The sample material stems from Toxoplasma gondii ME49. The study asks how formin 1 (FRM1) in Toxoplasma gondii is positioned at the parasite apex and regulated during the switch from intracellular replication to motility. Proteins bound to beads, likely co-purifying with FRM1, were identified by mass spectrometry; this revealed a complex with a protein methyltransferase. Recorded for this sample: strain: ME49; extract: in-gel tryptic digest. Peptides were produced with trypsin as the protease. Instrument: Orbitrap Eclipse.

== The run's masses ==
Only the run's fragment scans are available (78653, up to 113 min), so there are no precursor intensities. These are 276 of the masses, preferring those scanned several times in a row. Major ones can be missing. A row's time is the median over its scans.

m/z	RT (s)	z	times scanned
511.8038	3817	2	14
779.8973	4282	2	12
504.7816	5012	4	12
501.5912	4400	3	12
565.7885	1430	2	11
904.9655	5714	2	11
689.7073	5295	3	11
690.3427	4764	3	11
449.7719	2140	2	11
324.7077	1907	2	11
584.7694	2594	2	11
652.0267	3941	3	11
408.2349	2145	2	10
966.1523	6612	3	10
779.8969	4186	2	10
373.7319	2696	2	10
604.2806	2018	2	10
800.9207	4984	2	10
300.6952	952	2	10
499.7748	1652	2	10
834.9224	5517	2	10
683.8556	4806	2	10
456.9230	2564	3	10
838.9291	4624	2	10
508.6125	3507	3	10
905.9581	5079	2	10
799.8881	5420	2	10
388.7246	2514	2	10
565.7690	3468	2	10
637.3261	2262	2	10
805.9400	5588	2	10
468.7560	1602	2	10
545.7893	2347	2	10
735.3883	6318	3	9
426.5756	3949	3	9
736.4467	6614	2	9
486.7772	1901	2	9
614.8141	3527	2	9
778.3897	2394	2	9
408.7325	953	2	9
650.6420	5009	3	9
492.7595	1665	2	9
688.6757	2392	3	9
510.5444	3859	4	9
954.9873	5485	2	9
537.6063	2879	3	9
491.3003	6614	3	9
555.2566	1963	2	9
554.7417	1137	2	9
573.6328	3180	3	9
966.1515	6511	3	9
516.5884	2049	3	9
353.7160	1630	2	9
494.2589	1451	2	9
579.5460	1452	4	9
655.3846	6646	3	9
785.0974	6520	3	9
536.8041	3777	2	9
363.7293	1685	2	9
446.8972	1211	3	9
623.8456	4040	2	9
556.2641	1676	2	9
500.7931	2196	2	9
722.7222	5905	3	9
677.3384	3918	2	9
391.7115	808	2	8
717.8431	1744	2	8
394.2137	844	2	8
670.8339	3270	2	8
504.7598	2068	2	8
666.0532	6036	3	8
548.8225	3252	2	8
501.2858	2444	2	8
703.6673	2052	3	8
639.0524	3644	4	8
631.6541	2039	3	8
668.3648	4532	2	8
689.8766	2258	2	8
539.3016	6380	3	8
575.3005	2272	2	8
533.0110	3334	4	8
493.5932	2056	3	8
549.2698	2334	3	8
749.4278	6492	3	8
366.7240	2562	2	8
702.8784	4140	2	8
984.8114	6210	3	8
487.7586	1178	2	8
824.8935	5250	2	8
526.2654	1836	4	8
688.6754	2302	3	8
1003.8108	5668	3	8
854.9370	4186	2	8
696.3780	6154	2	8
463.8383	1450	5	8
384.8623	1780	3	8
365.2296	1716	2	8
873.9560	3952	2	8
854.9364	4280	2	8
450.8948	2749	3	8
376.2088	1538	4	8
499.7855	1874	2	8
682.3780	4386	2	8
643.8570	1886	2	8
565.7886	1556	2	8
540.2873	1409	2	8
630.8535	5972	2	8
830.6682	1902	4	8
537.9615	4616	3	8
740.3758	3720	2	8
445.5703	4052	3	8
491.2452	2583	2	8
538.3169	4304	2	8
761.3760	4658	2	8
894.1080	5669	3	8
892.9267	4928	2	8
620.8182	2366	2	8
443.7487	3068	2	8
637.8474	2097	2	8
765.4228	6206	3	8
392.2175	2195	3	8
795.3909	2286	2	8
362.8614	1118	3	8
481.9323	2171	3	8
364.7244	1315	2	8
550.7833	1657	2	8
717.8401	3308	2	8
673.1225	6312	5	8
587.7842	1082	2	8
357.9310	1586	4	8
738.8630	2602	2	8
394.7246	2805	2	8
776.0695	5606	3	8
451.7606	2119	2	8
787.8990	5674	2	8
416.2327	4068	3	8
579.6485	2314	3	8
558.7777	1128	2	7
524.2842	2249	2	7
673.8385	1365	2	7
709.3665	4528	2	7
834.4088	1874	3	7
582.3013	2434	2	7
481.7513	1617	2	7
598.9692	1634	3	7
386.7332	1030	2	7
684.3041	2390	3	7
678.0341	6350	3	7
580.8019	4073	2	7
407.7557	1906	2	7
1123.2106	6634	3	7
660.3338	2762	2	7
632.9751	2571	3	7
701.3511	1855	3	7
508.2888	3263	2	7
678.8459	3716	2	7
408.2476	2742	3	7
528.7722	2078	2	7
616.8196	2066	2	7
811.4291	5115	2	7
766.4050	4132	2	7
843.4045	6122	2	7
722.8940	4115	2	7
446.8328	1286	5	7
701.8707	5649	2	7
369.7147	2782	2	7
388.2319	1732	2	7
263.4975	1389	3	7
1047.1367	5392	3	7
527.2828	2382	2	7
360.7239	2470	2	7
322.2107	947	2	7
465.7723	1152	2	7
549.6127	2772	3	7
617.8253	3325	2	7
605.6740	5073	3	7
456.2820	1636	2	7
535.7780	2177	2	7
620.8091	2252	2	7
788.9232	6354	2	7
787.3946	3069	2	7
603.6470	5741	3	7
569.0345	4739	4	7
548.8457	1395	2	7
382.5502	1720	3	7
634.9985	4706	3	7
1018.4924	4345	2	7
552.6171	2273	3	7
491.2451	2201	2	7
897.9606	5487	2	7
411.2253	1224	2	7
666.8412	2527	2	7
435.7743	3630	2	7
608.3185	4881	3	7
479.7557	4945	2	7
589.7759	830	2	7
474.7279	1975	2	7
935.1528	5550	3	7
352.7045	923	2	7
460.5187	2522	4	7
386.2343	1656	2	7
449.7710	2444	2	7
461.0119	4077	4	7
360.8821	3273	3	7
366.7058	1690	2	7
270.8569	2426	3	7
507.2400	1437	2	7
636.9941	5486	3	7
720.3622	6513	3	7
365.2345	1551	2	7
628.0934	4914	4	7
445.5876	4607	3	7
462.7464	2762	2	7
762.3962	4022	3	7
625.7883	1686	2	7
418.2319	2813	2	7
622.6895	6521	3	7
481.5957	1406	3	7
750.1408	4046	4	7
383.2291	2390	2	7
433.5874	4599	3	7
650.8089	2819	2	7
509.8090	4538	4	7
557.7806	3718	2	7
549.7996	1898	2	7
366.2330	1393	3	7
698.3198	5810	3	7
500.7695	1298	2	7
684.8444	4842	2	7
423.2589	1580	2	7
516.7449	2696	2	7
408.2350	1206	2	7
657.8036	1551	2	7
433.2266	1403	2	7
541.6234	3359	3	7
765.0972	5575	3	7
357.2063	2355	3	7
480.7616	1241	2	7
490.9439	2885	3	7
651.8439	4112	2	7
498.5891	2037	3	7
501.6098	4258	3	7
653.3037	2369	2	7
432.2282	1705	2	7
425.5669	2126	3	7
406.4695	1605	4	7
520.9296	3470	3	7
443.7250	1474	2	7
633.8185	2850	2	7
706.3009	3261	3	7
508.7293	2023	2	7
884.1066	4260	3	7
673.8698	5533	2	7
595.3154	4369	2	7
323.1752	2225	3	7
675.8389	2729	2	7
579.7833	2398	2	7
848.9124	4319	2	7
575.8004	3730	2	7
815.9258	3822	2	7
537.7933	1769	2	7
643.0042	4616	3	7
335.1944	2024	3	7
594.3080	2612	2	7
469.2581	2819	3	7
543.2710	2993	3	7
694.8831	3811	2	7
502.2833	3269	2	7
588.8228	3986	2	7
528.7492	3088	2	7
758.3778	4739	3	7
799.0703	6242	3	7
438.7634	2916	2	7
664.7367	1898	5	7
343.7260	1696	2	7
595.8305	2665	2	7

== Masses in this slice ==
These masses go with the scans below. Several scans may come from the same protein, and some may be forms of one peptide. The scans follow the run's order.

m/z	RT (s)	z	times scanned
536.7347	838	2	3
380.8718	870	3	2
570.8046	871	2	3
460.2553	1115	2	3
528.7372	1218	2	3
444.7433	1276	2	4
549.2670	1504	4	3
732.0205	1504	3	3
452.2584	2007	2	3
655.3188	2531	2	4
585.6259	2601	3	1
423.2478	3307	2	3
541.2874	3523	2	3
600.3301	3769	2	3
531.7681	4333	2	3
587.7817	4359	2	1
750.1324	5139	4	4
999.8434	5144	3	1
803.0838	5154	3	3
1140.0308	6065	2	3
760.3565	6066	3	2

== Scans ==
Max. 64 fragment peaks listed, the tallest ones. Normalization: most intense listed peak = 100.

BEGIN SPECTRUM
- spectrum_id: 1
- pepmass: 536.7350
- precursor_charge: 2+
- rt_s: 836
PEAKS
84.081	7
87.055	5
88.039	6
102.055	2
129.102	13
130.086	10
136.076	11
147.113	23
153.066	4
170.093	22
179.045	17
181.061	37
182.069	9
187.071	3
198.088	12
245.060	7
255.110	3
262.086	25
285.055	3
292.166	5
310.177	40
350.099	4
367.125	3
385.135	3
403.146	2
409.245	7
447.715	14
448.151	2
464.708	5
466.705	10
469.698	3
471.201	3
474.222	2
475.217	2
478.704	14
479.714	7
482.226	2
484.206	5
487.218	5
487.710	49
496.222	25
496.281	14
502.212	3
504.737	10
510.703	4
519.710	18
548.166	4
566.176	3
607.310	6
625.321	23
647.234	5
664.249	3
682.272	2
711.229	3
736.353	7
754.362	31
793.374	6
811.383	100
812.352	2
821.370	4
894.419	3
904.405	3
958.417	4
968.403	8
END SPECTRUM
What each peak is: 147.113: y1, 310.177: y2, 409.245: y3, 496.281: y4, 625.321: y5, 754.362: y6, 811.383: y7, 958.417: y8, 479.714: y8++, 262.086: b2, 448.151: b4, 129.102: y1-H2O, 130.086: y1-NH3, 292.166: y2-H2O, 607.310: y5-H2O, 736.353: y6-H2O, 793.374: y7-H2O, 894.419: y8-CH4SO, 447.715: y8-CH4SO++, 471.201: y8-NH3++, 198.088: b2-CH4SO, 245.060: b2-NH3, 255.110: b3-CH4SO, 87.055: a1, 504.737: precursor-CH4SO++, 187.071: GE internal, 403.146: GEES internal, 84.081: imm K-NH3, 102.055: imm E, 136.076: imm Y
Call: NM(ox)GEESVYK
Confidence: high
From: Uncharacterized protein (TGME49_231410, A0A125YYF7)

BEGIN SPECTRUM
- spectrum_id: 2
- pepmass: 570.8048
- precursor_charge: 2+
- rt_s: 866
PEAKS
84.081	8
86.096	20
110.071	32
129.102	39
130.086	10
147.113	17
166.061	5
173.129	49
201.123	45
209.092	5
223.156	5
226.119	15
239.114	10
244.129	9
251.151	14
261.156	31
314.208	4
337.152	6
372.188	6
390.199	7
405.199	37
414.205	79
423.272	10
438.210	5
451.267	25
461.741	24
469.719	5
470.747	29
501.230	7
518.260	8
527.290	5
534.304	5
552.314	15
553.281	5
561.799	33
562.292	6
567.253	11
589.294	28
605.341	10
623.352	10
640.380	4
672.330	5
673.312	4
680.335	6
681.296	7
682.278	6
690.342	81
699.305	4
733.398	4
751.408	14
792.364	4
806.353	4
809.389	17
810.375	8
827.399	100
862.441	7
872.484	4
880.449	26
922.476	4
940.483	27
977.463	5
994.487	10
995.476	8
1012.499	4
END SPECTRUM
What each peak is: 147.113: y1, 261.156: y2, 390.199: y3, 518.260: y4, 589.294: y5, 690.342: y6, 827.399: y7, 414.205: y7++, 940.483: y8, 470.747: y8++, 527.290: y9++, 201.123: b2, 314.208: b3, 451.267: b4, 552.314: b5, 623.352: b6, 751.408: b7, 880.449: b8, 994.487: b9, 129.102: y1-H2O, 130.086: y1-NH3, 244.129: y2-NH3, 372.188: y3-H2O, 501.230: y4-NH3, 672.330: y6-H2O, 673.312: y6-NH3, 809.389: y7-H2O, 810.375: y7-NH3, 405.199: y7-H2O++, 922.476: y8-H2O, 461.741: y8-H2O++, 534.304: b5-H2O, 605.341: b6-H2O, 733.398: b7-H2O, 862.441: b8-H2O, 977.463: b9-NH3, 173.129: a2, 423.272: a4, 561.799: precursor-H2O++, 562.292: precursor-NH3++, 223.156: IH-CO internal, 239.114: HT internal, 251.151: IH internal, 438.210: HTAQ internal, 84.081: imm K-NH3, 86.096: imm L/I, 110.071: imm H
Call: SLIHTAQENK
Confidence: high
From: Uncharacterized protein (TGME49_231410, A0A125YYF7)

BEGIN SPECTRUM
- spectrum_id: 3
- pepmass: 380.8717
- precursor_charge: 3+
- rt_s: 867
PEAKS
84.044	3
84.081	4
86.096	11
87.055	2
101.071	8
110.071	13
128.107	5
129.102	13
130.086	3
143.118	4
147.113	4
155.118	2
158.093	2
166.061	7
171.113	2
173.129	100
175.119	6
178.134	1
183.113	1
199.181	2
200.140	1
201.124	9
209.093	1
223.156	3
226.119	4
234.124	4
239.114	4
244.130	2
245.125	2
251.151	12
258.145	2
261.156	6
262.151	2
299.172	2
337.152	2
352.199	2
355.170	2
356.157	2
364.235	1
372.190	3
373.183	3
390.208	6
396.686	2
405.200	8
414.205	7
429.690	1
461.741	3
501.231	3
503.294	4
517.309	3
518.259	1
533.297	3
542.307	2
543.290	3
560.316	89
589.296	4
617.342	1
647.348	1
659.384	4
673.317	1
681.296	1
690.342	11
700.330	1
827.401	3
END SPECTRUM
The same neutral mass as scan 2, in a different charge state and at about the same time. Shared peaks include that scan's b2, y1, y2, y4, y5, y6, y7 and y7++.
What each peak is: 147.113: y1, 261.156: y2, 518.259: y4, 589.296: y5, 690.342: y6, 827.401: y7, 414.205: y7++, 201.124: b2, 129.102: y1-H2O, 130.086: y1-NH3, 244.130: y2-NH3, 372.190: y3-H2O, 501.231: y4-NH3, 673.317: y6-NH3, 405.200: y7-H2O++, 461.741: y8-H2O++, 183.113: b2-H2O, 173.129: a2, 223.156: IH-CO internal, 239.114: HT internal, 251.151: IH internal, 352.199: IHT internal, 364.235: LIH internal, 84.044: imm E-H2O, 84.081: imm K-NH3, 86.096: imm L/I, 87.055: imm N, 101.071: imm Q, 110.071: imm H
Call: SLIHTAQENK
Confidence: high
From: Uncharacterized protein (TGME49_231410, A0A125YYF7)

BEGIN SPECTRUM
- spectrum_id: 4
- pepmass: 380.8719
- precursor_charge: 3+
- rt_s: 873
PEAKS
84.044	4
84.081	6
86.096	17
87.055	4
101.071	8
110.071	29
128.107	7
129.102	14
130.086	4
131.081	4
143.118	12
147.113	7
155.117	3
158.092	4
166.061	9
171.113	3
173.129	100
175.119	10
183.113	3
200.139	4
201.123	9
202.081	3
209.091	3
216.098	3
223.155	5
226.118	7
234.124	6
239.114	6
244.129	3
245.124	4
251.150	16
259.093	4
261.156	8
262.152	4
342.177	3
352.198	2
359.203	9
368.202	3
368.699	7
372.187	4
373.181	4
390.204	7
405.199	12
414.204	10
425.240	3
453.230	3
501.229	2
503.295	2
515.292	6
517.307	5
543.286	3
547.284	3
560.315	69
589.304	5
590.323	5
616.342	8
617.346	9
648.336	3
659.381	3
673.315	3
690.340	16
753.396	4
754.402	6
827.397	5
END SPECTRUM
Same precursor as scan 3 and at about the same time. The peaks in common include that scan's b2, y1, y2, y5, y6, y7 and y7++.
What each peak is: 147.113: y1, 261.156: y2, 131.081: y2++, 390.204: y3, 589.304: y5, 690.340: y6, 827.397: y7, 414.204: y7++, 201.123: b2, 129.102: y1-H2O, 130.086: y1-NH3, 244.129: y2-NH3, 372.187: y3-H2O, 501.229: y4-NH3, 673.315: y6-NH3, 405.199: y7-H2O++, 183.113: b2-H2O, 173.129: a2, 223.155: IH-CO internal, 239.114: HT internal, 251.150: IH internal, 352.198: IHT internal, 84.044: imm E-H2O, 84.081: imm K-NH3, 86.096: imm L/I, 87.055: imm N, 101.071: imm Q, 110.071: imm H
Call: SLIHTAQENK
Confidence: high
From: Uncharacterized protein (TGME49_231410, A0A125YYF7)

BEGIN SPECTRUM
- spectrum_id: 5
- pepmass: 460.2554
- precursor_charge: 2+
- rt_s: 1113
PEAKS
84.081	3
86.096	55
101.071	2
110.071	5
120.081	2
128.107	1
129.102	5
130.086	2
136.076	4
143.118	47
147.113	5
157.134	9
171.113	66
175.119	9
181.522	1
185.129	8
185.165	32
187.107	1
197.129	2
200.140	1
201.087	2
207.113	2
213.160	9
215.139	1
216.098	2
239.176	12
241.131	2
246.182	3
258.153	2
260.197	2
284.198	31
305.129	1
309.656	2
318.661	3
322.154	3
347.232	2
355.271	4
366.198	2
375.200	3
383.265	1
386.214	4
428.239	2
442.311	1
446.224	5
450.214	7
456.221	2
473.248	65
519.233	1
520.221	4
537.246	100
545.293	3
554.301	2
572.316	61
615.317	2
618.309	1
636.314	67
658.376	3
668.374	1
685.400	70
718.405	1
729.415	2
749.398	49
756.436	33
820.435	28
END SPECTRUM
What each peak is: 175.119: y1, 322.154: y2, 450.214: y3, 537.246: y4, 636.314: y5, 318.661: y5++, 749.398: y6, 375.200: y6++, 820.435: y7, 171.113: b2, 284.198: b3, 383.265: b4, 305.129: y2-NH3, 386.214: y3-CH4SO, 473.248: y4-CH4SO, 519.233: y4-H2O, 520.221: y4-NH3, 572.316: y5-CH4SO, 618.309: y5-H2O, 309.656: y5-H2O++, 685.400: y6-CH4SO, 366.198: y6-H2O++, 756.436: y7-CH4SO, 143.118: a2, 355.271: a4, 157.134: AL-CO internal, 185.129: AL internal, 185.165: LV-CO internal, 187.107: VS internal, 213.160: LV internal, 216.098: SQ internal, 86.096: imm L/I, 101.071: imm Q
Call: VALVSQM(ox)R
Confidence: high
From: Uncharacterized protein (TGME49_231410, A0A125YYF7)

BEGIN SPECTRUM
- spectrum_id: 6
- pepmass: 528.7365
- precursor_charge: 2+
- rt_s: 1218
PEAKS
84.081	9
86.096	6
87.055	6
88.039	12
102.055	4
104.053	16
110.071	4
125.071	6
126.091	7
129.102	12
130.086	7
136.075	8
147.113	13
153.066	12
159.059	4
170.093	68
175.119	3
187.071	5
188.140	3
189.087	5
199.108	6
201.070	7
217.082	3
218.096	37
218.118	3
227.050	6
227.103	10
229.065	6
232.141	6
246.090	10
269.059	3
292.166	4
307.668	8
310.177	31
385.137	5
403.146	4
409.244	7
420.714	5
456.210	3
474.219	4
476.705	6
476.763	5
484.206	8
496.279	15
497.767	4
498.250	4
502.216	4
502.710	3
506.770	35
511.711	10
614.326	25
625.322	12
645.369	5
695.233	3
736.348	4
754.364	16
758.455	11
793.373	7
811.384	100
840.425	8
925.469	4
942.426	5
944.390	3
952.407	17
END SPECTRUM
Relative to scan 1, the neutral mass is about 16.00 Da lighter. Recurring here: scan 1's y1, y2, y3, y4, y5, y6 and y7. Moved by the same mass: scan 1's b2 to 246.090, y8 to 942.426.
What each peak is: 147.113: y1, 310.177: y2, 409.244: y3, 496.279: y4, 625.322: y5, 754.364: y6, 811.384: y7, 942.426: y8, 246.090: b2, 129.102: y1-H2O, 130.086: y1-NH3, 292.166: y2-H2O, 736.348: y6-H2O, 793.373: y7-H2O, 229.065: b2-NH3, 87.055: a1, 218.096: a2, 187.071: GE internal, 189.087: ES-CO internal, 217.082: ES internal, 403.146: GEES internal, 84.081: imm K-NH3, 102.055: imm E, 104.053: imm M, 136.075: imm Y
Call: NMGEESVYK
Confidence: high
From: Uncharacterized protein (TGME49_231410, A0A125YYF7)

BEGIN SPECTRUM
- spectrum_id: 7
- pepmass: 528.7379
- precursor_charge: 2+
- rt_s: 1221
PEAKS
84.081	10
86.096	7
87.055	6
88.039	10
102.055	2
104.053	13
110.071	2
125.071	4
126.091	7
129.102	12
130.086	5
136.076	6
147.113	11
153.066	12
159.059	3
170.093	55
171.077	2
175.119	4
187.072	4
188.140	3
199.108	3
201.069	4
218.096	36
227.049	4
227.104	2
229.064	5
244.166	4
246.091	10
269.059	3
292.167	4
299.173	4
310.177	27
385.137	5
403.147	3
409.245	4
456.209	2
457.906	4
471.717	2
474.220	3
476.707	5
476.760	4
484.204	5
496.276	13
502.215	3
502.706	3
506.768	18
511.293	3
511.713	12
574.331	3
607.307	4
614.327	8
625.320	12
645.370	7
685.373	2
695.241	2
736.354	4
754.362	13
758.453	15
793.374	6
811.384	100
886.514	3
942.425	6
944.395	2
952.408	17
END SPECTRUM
The same precursor as scan 6 and at about the same time. The peaks in common include that scan's y1, y2, y3, y4, y5, y6, y7 and y8.
What each peak is: 147.113: y1, 310.177: y2, 409.245: y3, 496.276: y4, 625.320: y5, 754.362: y6, 811.384: y7, 942.425: y8, 471.717: y8++, 246.091: b2, 129.102: y1-H2O, 130.086: y1-NH3, 292.167: y2-H2O, 607.307: y5-H2O, 736.354: y6-H2O, 793.374: y7-H2O, 229.064: b2-NH3, 87.055: a1, 218.096: a2, 187.072: GE internal, 403.147: GEES internal, 84.081: imm K-NH3, 102.055: imm E, 104.053: imm M, 136.076: imm Y
Call: NMGEESVYK
Confidence: high
From: Uncharacterized protein (TGME49_231410, A0A125YYF7)

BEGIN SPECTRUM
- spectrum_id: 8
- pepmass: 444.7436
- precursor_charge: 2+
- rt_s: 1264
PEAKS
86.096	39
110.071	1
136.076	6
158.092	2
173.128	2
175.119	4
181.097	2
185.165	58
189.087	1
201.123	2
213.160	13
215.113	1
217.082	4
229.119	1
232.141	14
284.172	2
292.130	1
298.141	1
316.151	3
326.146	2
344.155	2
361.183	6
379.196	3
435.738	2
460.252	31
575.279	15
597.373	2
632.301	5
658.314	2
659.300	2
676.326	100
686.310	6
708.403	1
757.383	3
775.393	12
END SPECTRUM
What each peak is: 175.119: y1, 232.141: y2, 361.183: y3, 460.252: y4, 575.279: y5, 676.326: y6, 775.393: y7, 213.160: b2, 158.092: y1-NH3, 215.113: y2-NH3, 344.155: y3-NH3, 658.314: y6-H2O, 659.300: y6-NH3, 757.383: y7-H2O, 379.196: y7-H2O++, 185.165: a2, 435.738: precursor-H2O++, 173.128: VT-CO internal, 189.087: TD-CO internal, 201.123: VT internal, 217.082: TD internal, 229.119: VE internal, 298.141: VTD-H2O internal, 316.151: VTD internal, 86.096: imm L/I
Call: LVTDVEGR
Confidence: high
From: Uncharacterized protein (TGME49_231410, A0A125YYF7)

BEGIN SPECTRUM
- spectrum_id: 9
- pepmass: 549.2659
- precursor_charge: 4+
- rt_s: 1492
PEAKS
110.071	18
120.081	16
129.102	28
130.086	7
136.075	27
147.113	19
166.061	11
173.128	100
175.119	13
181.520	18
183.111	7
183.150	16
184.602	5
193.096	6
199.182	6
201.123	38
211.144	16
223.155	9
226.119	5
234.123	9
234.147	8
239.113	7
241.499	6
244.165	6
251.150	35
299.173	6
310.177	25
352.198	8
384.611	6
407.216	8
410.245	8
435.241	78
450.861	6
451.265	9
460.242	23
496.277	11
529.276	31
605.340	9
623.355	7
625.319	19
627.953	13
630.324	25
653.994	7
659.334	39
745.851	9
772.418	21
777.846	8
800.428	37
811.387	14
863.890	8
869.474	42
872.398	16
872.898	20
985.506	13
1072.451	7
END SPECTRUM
Against scan 1, this peptide measures about 1121.58 Da heavier. Shared peaks include scan 1's y1, y2, y4, y5 and y7.
What each peak is: 147.113: y1, 310.177: y2, 496.277: y4, 625.319: y5, 811.387: y7, 1072.451: y9, 872.398: y15++, 201.123: b2, 451.265: b4, 623.355: b6, 129.102: y1-H2O, 130.086: y1-NH3, 777.846: y13-NH3++, 863.890: y15-NH3++, 183.111: b2-H2O, 605.340: b6-H2O, 173.128: a2, 352.198: IHT internal, 110.071: imm H, 136.075: imm Y, 872.898: y15++ iso1
Call: SLIHTAQENKNM(ox)GEESVYK
Confidence: high
From: Uncharacterized protein (TGME49_231410, A0A125YYF7)

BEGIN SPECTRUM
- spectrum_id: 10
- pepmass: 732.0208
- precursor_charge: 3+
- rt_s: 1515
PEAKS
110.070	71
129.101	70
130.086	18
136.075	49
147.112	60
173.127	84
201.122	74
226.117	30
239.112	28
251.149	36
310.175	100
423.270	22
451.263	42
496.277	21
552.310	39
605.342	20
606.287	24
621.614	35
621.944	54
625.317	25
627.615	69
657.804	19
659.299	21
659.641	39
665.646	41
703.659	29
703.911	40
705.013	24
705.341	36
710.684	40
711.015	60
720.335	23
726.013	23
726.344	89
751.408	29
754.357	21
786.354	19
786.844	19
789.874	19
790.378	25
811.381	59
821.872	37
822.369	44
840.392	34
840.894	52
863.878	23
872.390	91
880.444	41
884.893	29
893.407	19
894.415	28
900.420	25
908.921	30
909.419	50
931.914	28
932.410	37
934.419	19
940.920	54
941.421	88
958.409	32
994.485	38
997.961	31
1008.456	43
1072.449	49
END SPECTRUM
Same neutral mass as scan 9, at another charge and at about the same time. The peaks in common include scan 9's b4, y1, y2, y4, y5, y7, y9 and y15++.
What each peak is: 147.112: y1, 310.175: y2, 496.277: y4, 625.317: y5, 754.357: y6, 811.381: y7, 958.409: y8, 1072.449: y9, 657.804: y11++, 786.354: y13++, 821.872: y14++, 872.390: y15++, 940.920: y16++, 627.615: y16+++, 201.122: b2, 451.263: b4, 552.310: b5, 751.408: b7, 880.444: b8, 994.485: b9, 893.407: b16++, 129.101: y1-H2O, 130.086: y1-NH3, 894.415: y8-CH4SO, 1008.456: y9-CH4SO, 789.874: y14-CH4SO++, 840.392: y15-CH4SO++, 863.878: y15-NH3++, 908.921: y16-CH4SO++, 931.914: y16-H2O++, 932.410: y16-NH3++, 605.342: b6-H2O, 840.894: b15-H2O++, 884.893: b16-NH3++, 934.419: b17-NH3++, 173.127: a2, 423.270: a4, 710.684: precursor-CH4SO+++, 726.013: precursor-H2O+++, 726.344: precursor-NH3+++, 239.112: HT internal, 251.149: IH internal, 110.070: imm H, 136.075: imm Y, 711.015: precursor-CH4SO+++ iso1, 790.378: y14-CH4SO++ iso1, 822.369: y14++ iso1, 909.419: y16-CH4SO++ iso1, 941.421: y16++ iso1
Call: SLIHTAQENKNM(ox)GEESVYK
Confidence: high
From: Uncharacterized protein (TGME49_231410, A0A125YYF7)

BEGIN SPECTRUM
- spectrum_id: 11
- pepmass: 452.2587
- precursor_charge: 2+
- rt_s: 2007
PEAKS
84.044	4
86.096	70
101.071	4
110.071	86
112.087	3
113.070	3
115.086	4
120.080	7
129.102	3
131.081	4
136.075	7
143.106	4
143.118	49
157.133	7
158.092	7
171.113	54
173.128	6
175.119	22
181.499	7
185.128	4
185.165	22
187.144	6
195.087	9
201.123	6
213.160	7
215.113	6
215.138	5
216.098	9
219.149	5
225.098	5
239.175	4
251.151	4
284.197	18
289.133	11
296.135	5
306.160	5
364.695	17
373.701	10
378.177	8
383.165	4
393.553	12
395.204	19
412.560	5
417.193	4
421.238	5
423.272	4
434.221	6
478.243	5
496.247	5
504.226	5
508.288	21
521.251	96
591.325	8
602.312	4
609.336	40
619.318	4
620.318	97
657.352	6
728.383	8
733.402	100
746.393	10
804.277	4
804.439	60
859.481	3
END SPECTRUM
Compared with scan 5, the neutral mass is about 15.99 Da lighter. Shared peaks include scan 5's b2, b3 and y1. Moved by the same mass: scan 5's y2 to 306.160, y3 to 434.221, y4 to 521.251, y5 to 620.318, y6 to 733.402.
What each peak is: 175.119: y1, 306.160: y2, 434.221: y3, 521.251: y4, 620.318: y5, 733.402: y6, 804.439: y7, 171.113: b2, 284.197: b3, 158.092: y1-NH3, 289.133: y2-NH3, 417.193: y3-NH3, 504.226: y4-NH3, 602.312: y5-H2O, 143.118: a2, 157.133: AL-CO internal, 185.128: AL internal, 185.165: LV-CO internal, 213.160: LV internal, 216.098: SQ internal, 84.044: imm Q-NH3, 86.096: imm L/I, 101.071: imm Q, 112.087: imm R-NH3
Call: VALVSQMR
Confidence: high
From: Uncharacterized protein (TGME49_231410, A0A125YYF7)

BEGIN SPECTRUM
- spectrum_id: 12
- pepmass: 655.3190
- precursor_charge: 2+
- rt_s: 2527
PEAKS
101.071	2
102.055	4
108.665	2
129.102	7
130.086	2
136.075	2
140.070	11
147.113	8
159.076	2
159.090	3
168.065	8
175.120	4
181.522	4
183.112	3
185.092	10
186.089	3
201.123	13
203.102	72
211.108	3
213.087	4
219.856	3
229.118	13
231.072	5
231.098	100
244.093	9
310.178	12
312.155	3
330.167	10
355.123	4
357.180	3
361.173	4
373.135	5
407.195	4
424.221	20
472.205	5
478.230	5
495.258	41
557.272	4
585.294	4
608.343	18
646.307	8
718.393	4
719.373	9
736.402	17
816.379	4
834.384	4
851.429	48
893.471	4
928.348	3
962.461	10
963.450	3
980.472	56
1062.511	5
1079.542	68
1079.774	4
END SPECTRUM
What each peak is: 147.113: y1, 310.178: y2, 424.221: y3, 495.258: y4, 608.343: y5, 736.402: y6, 851.429: y7, 980.472: y8, 1079.542: y9, 231.098: b2, 330.167: b3, 129.102: y1-H2O, 130.086: y1-NH3, 407.195: y3-NH3, 478.230: y4-NH3, 719.373: y6-NH3, 962.461: y8-H2O, 963.450: y8-NH3, 1062.511: y9-NH3, 213.087: b2-H2O, 312.155: b3-H2O, 203.102: a2, 186.089: AN internal, 201.123: EV-CO internal, 211.108: EV-H2O internal, 229.118: EV internal, 244.093: DQ internal, 357.180: DQI internal, 373.135: EDQ internal, 472.205: VEDQ internal, 101.071: imm Q, 102.055: imm E, 136.075: imm Y
Call: TEVEDQIANYK
Confidence: high
From: Uncharacterized protein (TGME49_231410, A0A125YYF7)

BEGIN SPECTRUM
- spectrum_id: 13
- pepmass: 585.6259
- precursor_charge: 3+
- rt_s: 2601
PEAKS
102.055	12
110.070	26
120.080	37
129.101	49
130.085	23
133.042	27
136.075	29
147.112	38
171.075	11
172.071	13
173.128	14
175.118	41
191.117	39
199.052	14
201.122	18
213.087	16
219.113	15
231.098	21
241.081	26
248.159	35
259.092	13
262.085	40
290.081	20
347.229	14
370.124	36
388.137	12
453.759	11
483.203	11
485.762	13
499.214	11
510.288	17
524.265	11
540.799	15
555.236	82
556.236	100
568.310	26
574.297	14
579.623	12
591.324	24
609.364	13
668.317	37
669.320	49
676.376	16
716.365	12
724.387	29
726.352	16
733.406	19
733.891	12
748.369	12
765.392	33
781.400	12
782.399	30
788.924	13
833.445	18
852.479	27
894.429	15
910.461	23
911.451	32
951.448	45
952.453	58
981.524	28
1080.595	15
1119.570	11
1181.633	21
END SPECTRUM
What each peak is: 147.112: y1, 248.159: y2, 347.229: y3, 510.288: y4, 609.364: y5, 724.387: y6, 852.479: y7, 981.524: y8, 1080.595: y9, 540.799: y9++, 1181.633: y10, 591.324: y10++, 676.376: y12++, 733.406: y13++, 290.081: b2, 129.101: y1-H2O, 130.085: y1-NH3, 788.924: y14-H2O++, 133.042: a1, 262.085: a2, 579.623: precursor-H2O+++, 102.055: imm E, 136.075: imm Y
Call: C(cam)ENGLTVEKDVYVTK
Confidence: high
From: Uncharacterized protein (TGME49_231410, A0A125YYF7)
Likely also present: EEELIGYC(cam)R (2+), giving 175.118: y1, 259.092: b2, 388.137: b3, 555.236: y4, 668.317: y5, 781.400: y6

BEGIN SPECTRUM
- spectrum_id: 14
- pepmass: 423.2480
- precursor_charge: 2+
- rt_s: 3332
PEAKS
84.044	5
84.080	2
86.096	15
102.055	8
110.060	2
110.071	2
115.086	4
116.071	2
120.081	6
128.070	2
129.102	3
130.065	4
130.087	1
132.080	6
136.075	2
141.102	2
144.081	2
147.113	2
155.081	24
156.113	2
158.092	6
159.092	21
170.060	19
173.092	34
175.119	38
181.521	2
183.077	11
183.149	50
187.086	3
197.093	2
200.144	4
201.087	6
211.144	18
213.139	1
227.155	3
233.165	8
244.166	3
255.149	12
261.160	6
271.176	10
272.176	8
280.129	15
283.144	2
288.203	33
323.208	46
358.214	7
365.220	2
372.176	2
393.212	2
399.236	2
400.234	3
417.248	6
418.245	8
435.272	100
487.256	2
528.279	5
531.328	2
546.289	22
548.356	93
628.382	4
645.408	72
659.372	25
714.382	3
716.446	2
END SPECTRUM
What each peak is: 175.119: y1, 288.203: y2, 435.272: y3, 548.356: y4, 645.408: y5, 323.208: y5++, 716.446: y6, 201.087: b2, 158.092: y1-NH3, 271.176: y2-NH3, 418.245: y3-NH3, 531.328: y4-NH3, 628.382: y5-NH3, 183.077: b2-H2O, 280.129: b3-H2O, 393.212: b4-H2O, 102.055: a1, 173.092: a2, 183.149: PL-CO internal, 211.144: PL internal, 233.165: LF-CO internal, 261.160: LF internal, 358.214: PLF internal, 84.044: imm E-H2O, 86.096: imm L/I, 120.081: imm F
Call: EAPLFLR
Confidence: high
From: Uncharacterized protein (TGME49_231410, A0A125YYF7)

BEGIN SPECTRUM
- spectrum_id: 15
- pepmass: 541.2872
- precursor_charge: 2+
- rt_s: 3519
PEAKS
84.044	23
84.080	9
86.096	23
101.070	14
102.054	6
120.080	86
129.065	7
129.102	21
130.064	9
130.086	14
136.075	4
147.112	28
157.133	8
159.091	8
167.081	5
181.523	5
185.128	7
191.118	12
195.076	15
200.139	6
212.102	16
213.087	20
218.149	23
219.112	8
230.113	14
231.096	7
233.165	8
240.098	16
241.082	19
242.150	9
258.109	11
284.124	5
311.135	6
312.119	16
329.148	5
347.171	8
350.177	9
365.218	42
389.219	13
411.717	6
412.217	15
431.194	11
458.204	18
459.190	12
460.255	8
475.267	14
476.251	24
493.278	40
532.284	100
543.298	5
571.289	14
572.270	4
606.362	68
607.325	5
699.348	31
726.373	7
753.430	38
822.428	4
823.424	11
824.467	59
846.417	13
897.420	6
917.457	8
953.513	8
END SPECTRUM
What each peak is: 147.112: y1, 218.149: y2, 365.218: y3, 493.278: y4, 606.362: y5, 753.430: y6, 824.467: y7, 953.513: y8, 258.109: b2, 329.148: b3, 129.102: y1-H2O, 130.086: y1-NH3, 200.139: y2-H2O, 475.267: y4-H2O, 476.251: y4-NH3, 240.098: b2-H2O, 241.082: b2-NH3, 311.135: b3-H2O, 312.119: b3-NH3, 458.204: b4-H2O, 459.190: b4-NH3, 571.289: b5-H2O, 572.270: b5-NH3, 699.348: b6-H2O, 846.417: b7-H2O, 917.457: b8-H2O, 101.070: a1, 230.113: a2, 532.284: precursor-H2O++, 191.118: AF-CO internal, 219.112: AF internal, 242.150: IQ internal, 347.171: QFA internal, 389.219: FIQ internal, 460.255: AFIQ internal, 84.044: imm E-H2O, 84.080: imm K-NH3, 86.096: imm L/I, 102.054: imm E, 120.080: imm F
Call: QEAFIQFAK
Confidence: high
From: Uncharacterized protein (TGME49_231410, A0A125YYF7)

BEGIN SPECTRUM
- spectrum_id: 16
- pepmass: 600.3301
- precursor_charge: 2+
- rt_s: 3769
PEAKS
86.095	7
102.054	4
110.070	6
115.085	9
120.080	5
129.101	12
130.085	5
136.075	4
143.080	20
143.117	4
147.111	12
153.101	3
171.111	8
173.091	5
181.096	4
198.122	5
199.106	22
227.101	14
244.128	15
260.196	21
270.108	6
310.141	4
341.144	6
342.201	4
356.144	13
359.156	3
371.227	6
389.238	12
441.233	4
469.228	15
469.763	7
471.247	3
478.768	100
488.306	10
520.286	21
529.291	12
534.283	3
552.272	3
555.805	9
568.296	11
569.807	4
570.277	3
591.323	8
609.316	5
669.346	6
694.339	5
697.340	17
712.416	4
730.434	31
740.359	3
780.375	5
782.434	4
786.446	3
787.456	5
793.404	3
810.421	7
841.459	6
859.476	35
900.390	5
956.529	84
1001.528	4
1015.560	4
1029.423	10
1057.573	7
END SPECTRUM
What each peak is: 147.111: y1, 260.196: y2, 389.238: y3, 488.306: y4, 730.434: y6, 859.476: y7, 956.529: y8, 478.768: y8++, 1057.573: y9, 529.291: y9++, 143.080: b2, 244.128: b3, 129.101: y1-H2O, 130.085: y1-NH3, 371.227: y3-H2O, 712.416: y6-H2O, 841.459: y7-H2O, 469.763: y8-H2O++, 520.286: y9-H2O++, 555.805: y10-H2O++, 694.339: b7-H2O, 793.404: b8-H2O, 115.085: a2, 591.323: precursor-H2O++, 171.111: TP-CO internal, 173.091: AT internal, 181.096: TP-H2O internal, 199.106: TP internal, 227.101: PE internal, 342.201: ELV internal, 356.144: PEE internal, 469.228: PEEL internal, 568.296: PEELV internal, 697.340: PEELVE internal, 86.095: imm L/I, 102.054: imm E
Call: AATPEELVELK
Confidence: high
From: Uncharacterized protein (TGME49_231410, A0A125YYF7)

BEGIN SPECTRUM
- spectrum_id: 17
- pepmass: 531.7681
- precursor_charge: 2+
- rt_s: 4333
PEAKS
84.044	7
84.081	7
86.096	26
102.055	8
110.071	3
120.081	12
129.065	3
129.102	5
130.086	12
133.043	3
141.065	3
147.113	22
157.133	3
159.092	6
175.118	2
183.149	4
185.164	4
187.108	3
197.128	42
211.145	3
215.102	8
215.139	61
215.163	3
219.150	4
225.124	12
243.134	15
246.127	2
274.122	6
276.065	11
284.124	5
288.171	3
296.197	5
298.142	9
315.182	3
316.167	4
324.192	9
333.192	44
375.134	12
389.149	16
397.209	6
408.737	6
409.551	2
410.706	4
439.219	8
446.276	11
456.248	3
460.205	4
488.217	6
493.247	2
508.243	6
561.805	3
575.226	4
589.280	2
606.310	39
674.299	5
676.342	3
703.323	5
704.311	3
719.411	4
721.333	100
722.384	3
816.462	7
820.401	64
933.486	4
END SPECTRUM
What each peak is: 147.113: y1, 333.192: y2, 446.276: y3, 606.310: y4, 721.333: y5, 820.401: y6, 410.706: y6++, 933.486: y7, 243.134: b2, 129.102: y1-H2O, 130.086: y1-NH3, 315.182: y2-H2O, 316.167: y2-NH3, 589.280: y4-NH3, 703.323: y5-H2O, 704.311: y5-NH3, 225.124: b2-H2O, 324.192: b3-H2O, 439.219: b4-H2O, 102.055: a1, 215.139: a2, 187.108: VD-CO internal, 215.102: VD internal, 246.127: C(cam)L-CO internal, 274.122: C(cam)L internal, 276.065: DC(cam) internal, 375.134: VDC(cam) internal, 389.149: DC(cam)L internal, 460.205: C(cam)LW internal, 488.217: LVDC(cam) internal, 575.226: DC(cam)LW internal, 84.044: imm E-H2O, 84.081: imm K-NH3, 86.096: imm L/I, 133.043: imm C(cam), 159.092: imm W
Call: ELVDC(cam)LWK
Confidence: high
From: Uncharacterized protein (TGME49_231410, A0A125YYF7)

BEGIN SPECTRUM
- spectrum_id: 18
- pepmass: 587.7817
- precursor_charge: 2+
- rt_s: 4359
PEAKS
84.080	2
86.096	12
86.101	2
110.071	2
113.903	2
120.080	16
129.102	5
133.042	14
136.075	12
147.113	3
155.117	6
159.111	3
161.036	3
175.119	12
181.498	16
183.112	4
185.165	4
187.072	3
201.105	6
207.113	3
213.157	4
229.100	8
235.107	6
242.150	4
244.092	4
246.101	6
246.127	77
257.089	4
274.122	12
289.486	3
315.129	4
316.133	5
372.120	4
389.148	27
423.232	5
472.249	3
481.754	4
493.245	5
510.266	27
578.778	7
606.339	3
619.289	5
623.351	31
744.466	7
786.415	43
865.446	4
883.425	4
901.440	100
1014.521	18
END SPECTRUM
What each peak is: 175.119: y1, 423.232: y3, 510.266: y4, 623.351: y5, 786.415: y6, 901.440: y7, 1014.521: y8, 274.122: b2, 389.148: b3, 493.245: y4-NH3, 883.425: y7-H2O, 133.042: a1, 246.127: a2, 578.778: precursor-H2O++, 86.096: imm L/I, 120.080: imm F, 136.075: imm Y
Call: C(cam)LDYLSTFR
Confidence: high
From: Uncharacterized protein (TGME49_231410, A0A125YYF7)

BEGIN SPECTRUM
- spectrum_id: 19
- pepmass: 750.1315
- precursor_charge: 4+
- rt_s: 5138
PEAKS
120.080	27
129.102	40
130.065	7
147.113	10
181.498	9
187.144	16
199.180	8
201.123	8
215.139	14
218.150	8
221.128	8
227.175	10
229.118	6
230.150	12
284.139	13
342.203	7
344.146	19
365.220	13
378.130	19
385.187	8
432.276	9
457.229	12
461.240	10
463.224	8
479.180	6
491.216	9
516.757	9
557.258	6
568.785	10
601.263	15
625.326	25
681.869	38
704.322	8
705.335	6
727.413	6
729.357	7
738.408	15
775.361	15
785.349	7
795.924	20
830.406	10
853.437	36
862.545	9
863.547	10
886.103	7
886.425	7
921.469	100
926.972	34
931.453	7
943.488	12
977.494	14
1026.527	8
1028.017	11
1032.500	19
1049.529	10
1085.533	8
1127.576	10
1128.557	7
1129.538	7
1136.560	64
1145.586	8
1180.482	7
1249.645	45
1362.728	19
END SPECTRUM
What each peak is: 147.113: y1, 218.150: y2, 365.220: y3, 921.469: y8, 461.240: y8++, 1049.529: y9, 1136.560: y10, 568.785: y10++, 1249.645: y11, 625.326: y11++, 1362.728: y12, 681.869: y12++, 738.408: y13++, 795.924: y14++, 853.437: y15++, 926.972: y16++, 977.494: y17++, 1028.017: y18++, 1085.533: y19++, 215.139: b2, 727.413: b6, 943.488: b8, 1145.586: b10, 129.102: y1-H2O, 201.123: y2-NH3, 463.224: y4-NH3, 1032.500: y9-NH3, 516.757: y9-NH3++, 1026.527: b9-H2O, 1127.576: b10-H2O, 1128.557: b10-NH3, 187.144: a2, 199.180: II-CO internal, 227.175: II internal, 229.118: DI internal, 230.150: TK internal, 284.139: PW internal, 342.203: DII internal, 344.146: DDI internal, 378.130: FDD internal, 385.187: PWT internal, 457.229: DDII internal, 479.180: TFDD internal, 491.216: FDDI internal, 557.258: PSKED internal, 601.263: PWTTD internal, 704.322: PSKEDF internal, 120.080: imm F
Call: ITKPWTTDTTFDDIILSQPSKEDFAK
Confidence: high
From: Uncharacterized protein (TGME49_231410, A0A125YYF7)

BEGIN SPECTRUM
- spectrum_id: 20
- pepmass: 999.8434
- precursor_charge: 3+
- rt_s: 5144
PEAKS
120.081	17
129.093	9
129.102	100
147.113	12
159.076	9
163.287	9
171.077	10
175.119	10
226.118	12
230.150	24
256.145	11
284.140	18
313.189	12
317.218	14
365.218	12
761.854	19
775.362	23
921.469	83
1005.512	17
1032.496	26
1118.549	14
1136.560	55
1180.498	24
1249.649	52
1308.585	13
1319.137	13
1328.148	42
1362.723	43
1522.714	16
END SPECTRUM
Same neutral mass as scan 19, at another charge and at about the same time. Shared peaks include that scan's y1, y3, y8, y10, y11 and y12.
What each peak is: 147.113: y1, 365.218: y3, 921.469: y8, 1136.560: y10, 1249.649: y11, 1362.723: y12, 1328.148: y23++, 1522.714: b13, 761.854: b13++, 129.102: y1-H2O, 1032.496: y9-NH3, 1118.549: y10-H2O, 1319.137: y23-H2O++, 226.118: QP internal, 230.150: TK internal, 256.145: PW-CO internal, 284.140: PW internal, 313.189: PSK internal, 120.081: imm F
Call: ITKPWTTDTTFDDIILSQPSKEDFAK
Confidence: fairly high
From: Uncharacterized protein (TGME49_231410, A0A125YYF7)

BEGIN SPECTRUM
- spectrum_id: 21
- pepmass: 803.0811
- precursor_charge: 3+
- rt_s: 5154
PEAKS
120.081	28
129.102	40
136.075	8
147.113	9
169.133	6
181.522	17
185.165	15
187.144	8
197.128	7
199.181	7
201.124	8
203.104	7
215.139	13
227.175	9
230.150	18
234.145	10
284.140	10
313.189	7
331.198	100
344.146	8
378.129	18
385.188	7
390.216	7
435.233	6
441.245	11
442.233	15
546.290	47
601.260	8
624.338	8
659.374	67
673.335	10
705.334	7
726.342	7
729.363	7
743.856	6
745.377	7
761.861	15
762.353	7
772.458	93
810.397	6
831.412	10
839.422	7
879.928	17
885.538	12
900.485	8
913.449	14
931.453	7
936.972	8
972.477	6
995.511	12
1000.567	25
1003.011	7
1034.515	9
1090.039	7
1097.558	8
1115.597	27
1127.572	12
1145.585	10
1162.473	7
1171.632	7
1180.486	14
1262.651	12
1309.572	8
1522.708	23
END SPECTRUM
Compared with scan 19, this peptide measures about 590.28 Da lighter. Shared peaks include that scan's b2, b10 and y1. Shifted by that mass: that scan's y8 to 331.198 (y3 here), y10 to 546.290 (y5 here), y11 to 659.374 (y6 here), y12 to 772.458 (y7 here).
What each peak is: 147.113: y1, 234.145: y2, 331.198: y3, 546.290: y5, 659.374: y6, 772.458: y7, 885.538: y8, 1000.567: y9, 1115.597: y10, 215.139: b2, 1145.585: b10, 1522.708: b13, 761.861: b13++, 129.102: y1-H2O, 313.189: y3-H2O, 441.245: y4-H2O, 442.233: y4-NH3, 197.128: b2-H2O, 1127.572: b10-H2O, 187.144: a2, 199.181: II-CO internal, 201.124: LS internal, 203.104: TT internal, 227.175: II internal, 230.150: TK internal, 284.140: PW internal, 344.146: DDI internal, 378.129: FDD internal, 385.188: PWT internal, 601.260: PWTTD internal, 120.081: imm F
Call: ITKPWTTDTTFDDIILSQPSK
Confidence: fairly high
From: Uncharacterized protein (TGME49_231410, A0A125YYF7)

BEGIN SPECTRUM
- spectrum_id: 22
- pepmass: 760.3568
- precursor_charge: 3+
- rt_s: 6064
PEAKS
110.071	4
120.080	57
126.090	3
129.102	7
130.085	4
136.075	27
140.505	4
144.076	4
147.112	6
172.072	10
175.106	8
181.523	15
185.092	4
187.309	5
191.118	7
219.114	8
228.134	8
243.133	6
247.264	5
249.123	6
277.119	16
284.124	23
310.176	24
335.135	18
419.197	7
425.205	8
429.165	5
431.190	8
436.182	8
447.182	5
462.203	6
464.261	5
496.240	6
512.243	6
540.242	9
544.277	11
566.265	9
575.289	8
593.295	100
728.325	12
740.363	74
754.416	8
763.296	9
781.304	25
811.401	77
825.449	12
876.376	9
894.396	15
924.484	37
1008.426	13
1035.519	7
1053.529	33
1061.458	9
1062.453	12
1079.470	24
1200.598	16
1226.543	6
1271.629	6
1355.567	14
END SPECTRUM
What each peak is: 147.112: y1, 310.176: y2, 425.205: y3, 496.240: y4, 593.295: y5, 740.363: y6, 811.401: y7, 924.484: y8, 1053.529: y9, 1200.598: y10, 1271.629: y11, 172.072: b2, 335.135: b3, 436.182: b4, 781.304: b7, 894.396: b8, 1008.426: b9, 1079.470: b10, 1226.543: b11, 1355.567: b12, 129.102: y1-H2O, 130.085: y1-NH3, 575.289: y5-H2O, 1035.519: y9-H2O, 763.296: b7-H2O, 876.376: b8-H2O, 1061.458: b10-H2O, 144.076: a2, 191.118: AF-CO internal, 219.114: AF internal, 228.134: IN internal, 243.133: EI internal, 249.123: FE-CO internal, 277.119: FE internal, 284.124: PAD internal, 431.190: FPAD internal, 462.203: NAFE internal, 120.080: imm F, 136.075: imm Y
Call: NGYTDTEINAFEIAFPADYK
Confidence: high
From: Uncharacterized protein (TGME49_231410, A0A125YYF7)

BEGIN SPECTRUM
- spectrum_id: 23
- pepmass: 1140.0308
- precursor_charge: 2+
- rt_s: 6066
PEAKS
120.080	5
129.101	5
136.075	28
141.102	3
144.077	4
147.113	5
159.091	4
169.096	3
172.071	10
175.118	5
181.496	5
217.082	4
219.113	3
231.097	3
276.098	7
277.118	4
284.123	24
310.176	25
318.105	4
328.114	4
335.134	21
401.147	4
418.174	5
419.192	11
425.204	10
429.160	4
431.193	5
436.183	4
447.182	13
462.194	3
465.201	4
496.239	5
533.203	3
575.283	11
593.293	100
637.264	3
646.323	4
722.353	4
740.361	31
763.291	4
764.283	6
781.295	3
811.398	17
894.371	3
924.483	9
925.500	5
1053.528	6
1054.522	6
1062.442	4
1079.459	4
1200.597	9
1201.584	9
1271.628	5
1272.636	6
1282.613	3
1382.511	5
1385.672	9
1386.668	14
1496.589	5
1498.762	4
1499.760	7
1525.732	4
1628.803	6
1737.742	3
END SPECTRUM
The same neutral mass as scan 22, in a different charge state and at about the same time. The peaks in common include scan 22's y4, y5, y6, y7, y8, y9, y10 and y11.
What each peak is: 147.113: y1, 310.176: y2, 425.204: y3, 496.239: y4, 593.293: y5, 740.361: y6, 811.398: y7, 924.483: y8, 1053.528: y9, 1200.597: y10, 1271.628: y11, 1385.672: y12, 1498.762: y13, 172.071: b2, 335.134: b3, 436.183: b4, 781.295: b7, 1079.459: b10, 129.101: y1-H2O, 575.283: y5-H2O, 722.353: y6-H2O, 318.105: b3-NH3, 418.174: b4-H2O, 533.203: b5-H2O, 763.291: b7-H2O, 1062.442: b10-NH3, 144.077: a2, 141.102: PA-CO internal, 169.096: PA internal, 217.082: TD internal, 219.113: AF internal, 231.097: TE internal, 277.118: FE internal, 284.123: PAD internal, 431.193: FPAD internal, 120.080: imm F, 136.075: imm Y, 1272.636: y11 iso1, 1386.668: y12 iso1, 1499.760: y13 iso1
Call: NGYTDTEINAFEIAFPADYK
Confidence: high
From: Uncharacterized protein (TGME49_231410, A0A125YYF7)

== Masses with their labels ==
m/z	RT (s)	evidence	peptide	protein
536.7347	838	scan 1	NM(ox)GEESVYK	Uncharacterized protein (A0A125YYF7)
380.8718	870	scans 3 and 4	SLIHTAQENK	Uncharacterized protein (A0A125YYF7)
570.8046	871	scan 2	SLIHTAQENK	Uncharacterized protein (A0A125YYF7)
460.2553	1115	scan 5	VALVSQM(ox)R	Uncharacterized protein (A0A125YYF7)
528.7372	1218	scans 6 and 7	NMGEESVYK	Uncharacterized protein (A0A125YYF7)
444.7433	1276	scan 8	LVTDVEGR	Uncharacterized protein (A0A125YYF7)
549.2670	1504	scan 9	SLIHTAQENKNM(ox)GEESVYK	Uncharacterized protein (A0A125YYF7)
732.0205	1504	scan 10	SLIHTAQENKNM(ox)GEESVYK	Uncharacterized protein (A0A125YYF7)
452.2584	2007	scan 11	VALVSQMR	Uncharacterized protein (A0A125YYF7)
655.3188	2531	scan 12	TEVEDQIANYK	Uncharacterized protein (A0A125YYF7)
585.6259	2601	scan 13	C(cam)ENGLTVEKDVYVTK	Uncharacterized protein (A0A125YYF7)
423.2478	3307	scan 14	EAPLFLR	Uncharacterized protein (A0A125YYF7)
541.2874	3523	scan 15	QEAFIQFAK	Uncharacterized protein (A0A125YYF7)
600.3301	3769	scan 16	AATPEELVELK	Uncharacterized protein (A0A125YYF7)
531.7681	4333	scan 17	ELVDC(cam)LWK	Uncharacterized protein (A0A125YYF7)
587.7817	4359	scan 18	C(cam)LDYLSTFR	Uncharacterized protein (A0A125YYF7)
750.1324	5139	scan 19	ITKPWTTDTTFDDIILSQPSKEDFAK	Uncharacterized protein (A0A125YYF7)
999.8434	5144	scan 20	ITKPWTTDTTFDDIILSQPSKEDFAK	Uncharacterized protein (A0A125YYF7)
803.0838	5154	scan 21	ITKPWTTDTTFDDIILSQPSK	Uncharacterized protein (A0A125YYF7)
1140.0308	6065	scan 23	NGYTDTEINAFEIAFPADYK	Uncharacterized protein (A0A125YYF7)
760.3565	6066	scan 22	NGYTDTEINAFEIAFPADYK	Uncharacterized protein (A0A125YYF7)

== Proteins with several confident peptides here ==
- Scans 1, 2, 3, 4, 5, 6, 7, 8, 9, 10, 11, 12, 13, 14, 15, 16, 17, 18, 19, 20, 21, 22 and 23: 15 peptides of Uncharacterized protein (TGME49_231410, A0A125YYF7). These scans cover residues 102-127, 131-137, 141-157, 159-173, 175-202, 228-238, 302-320 and 331-358 of its 571 residues.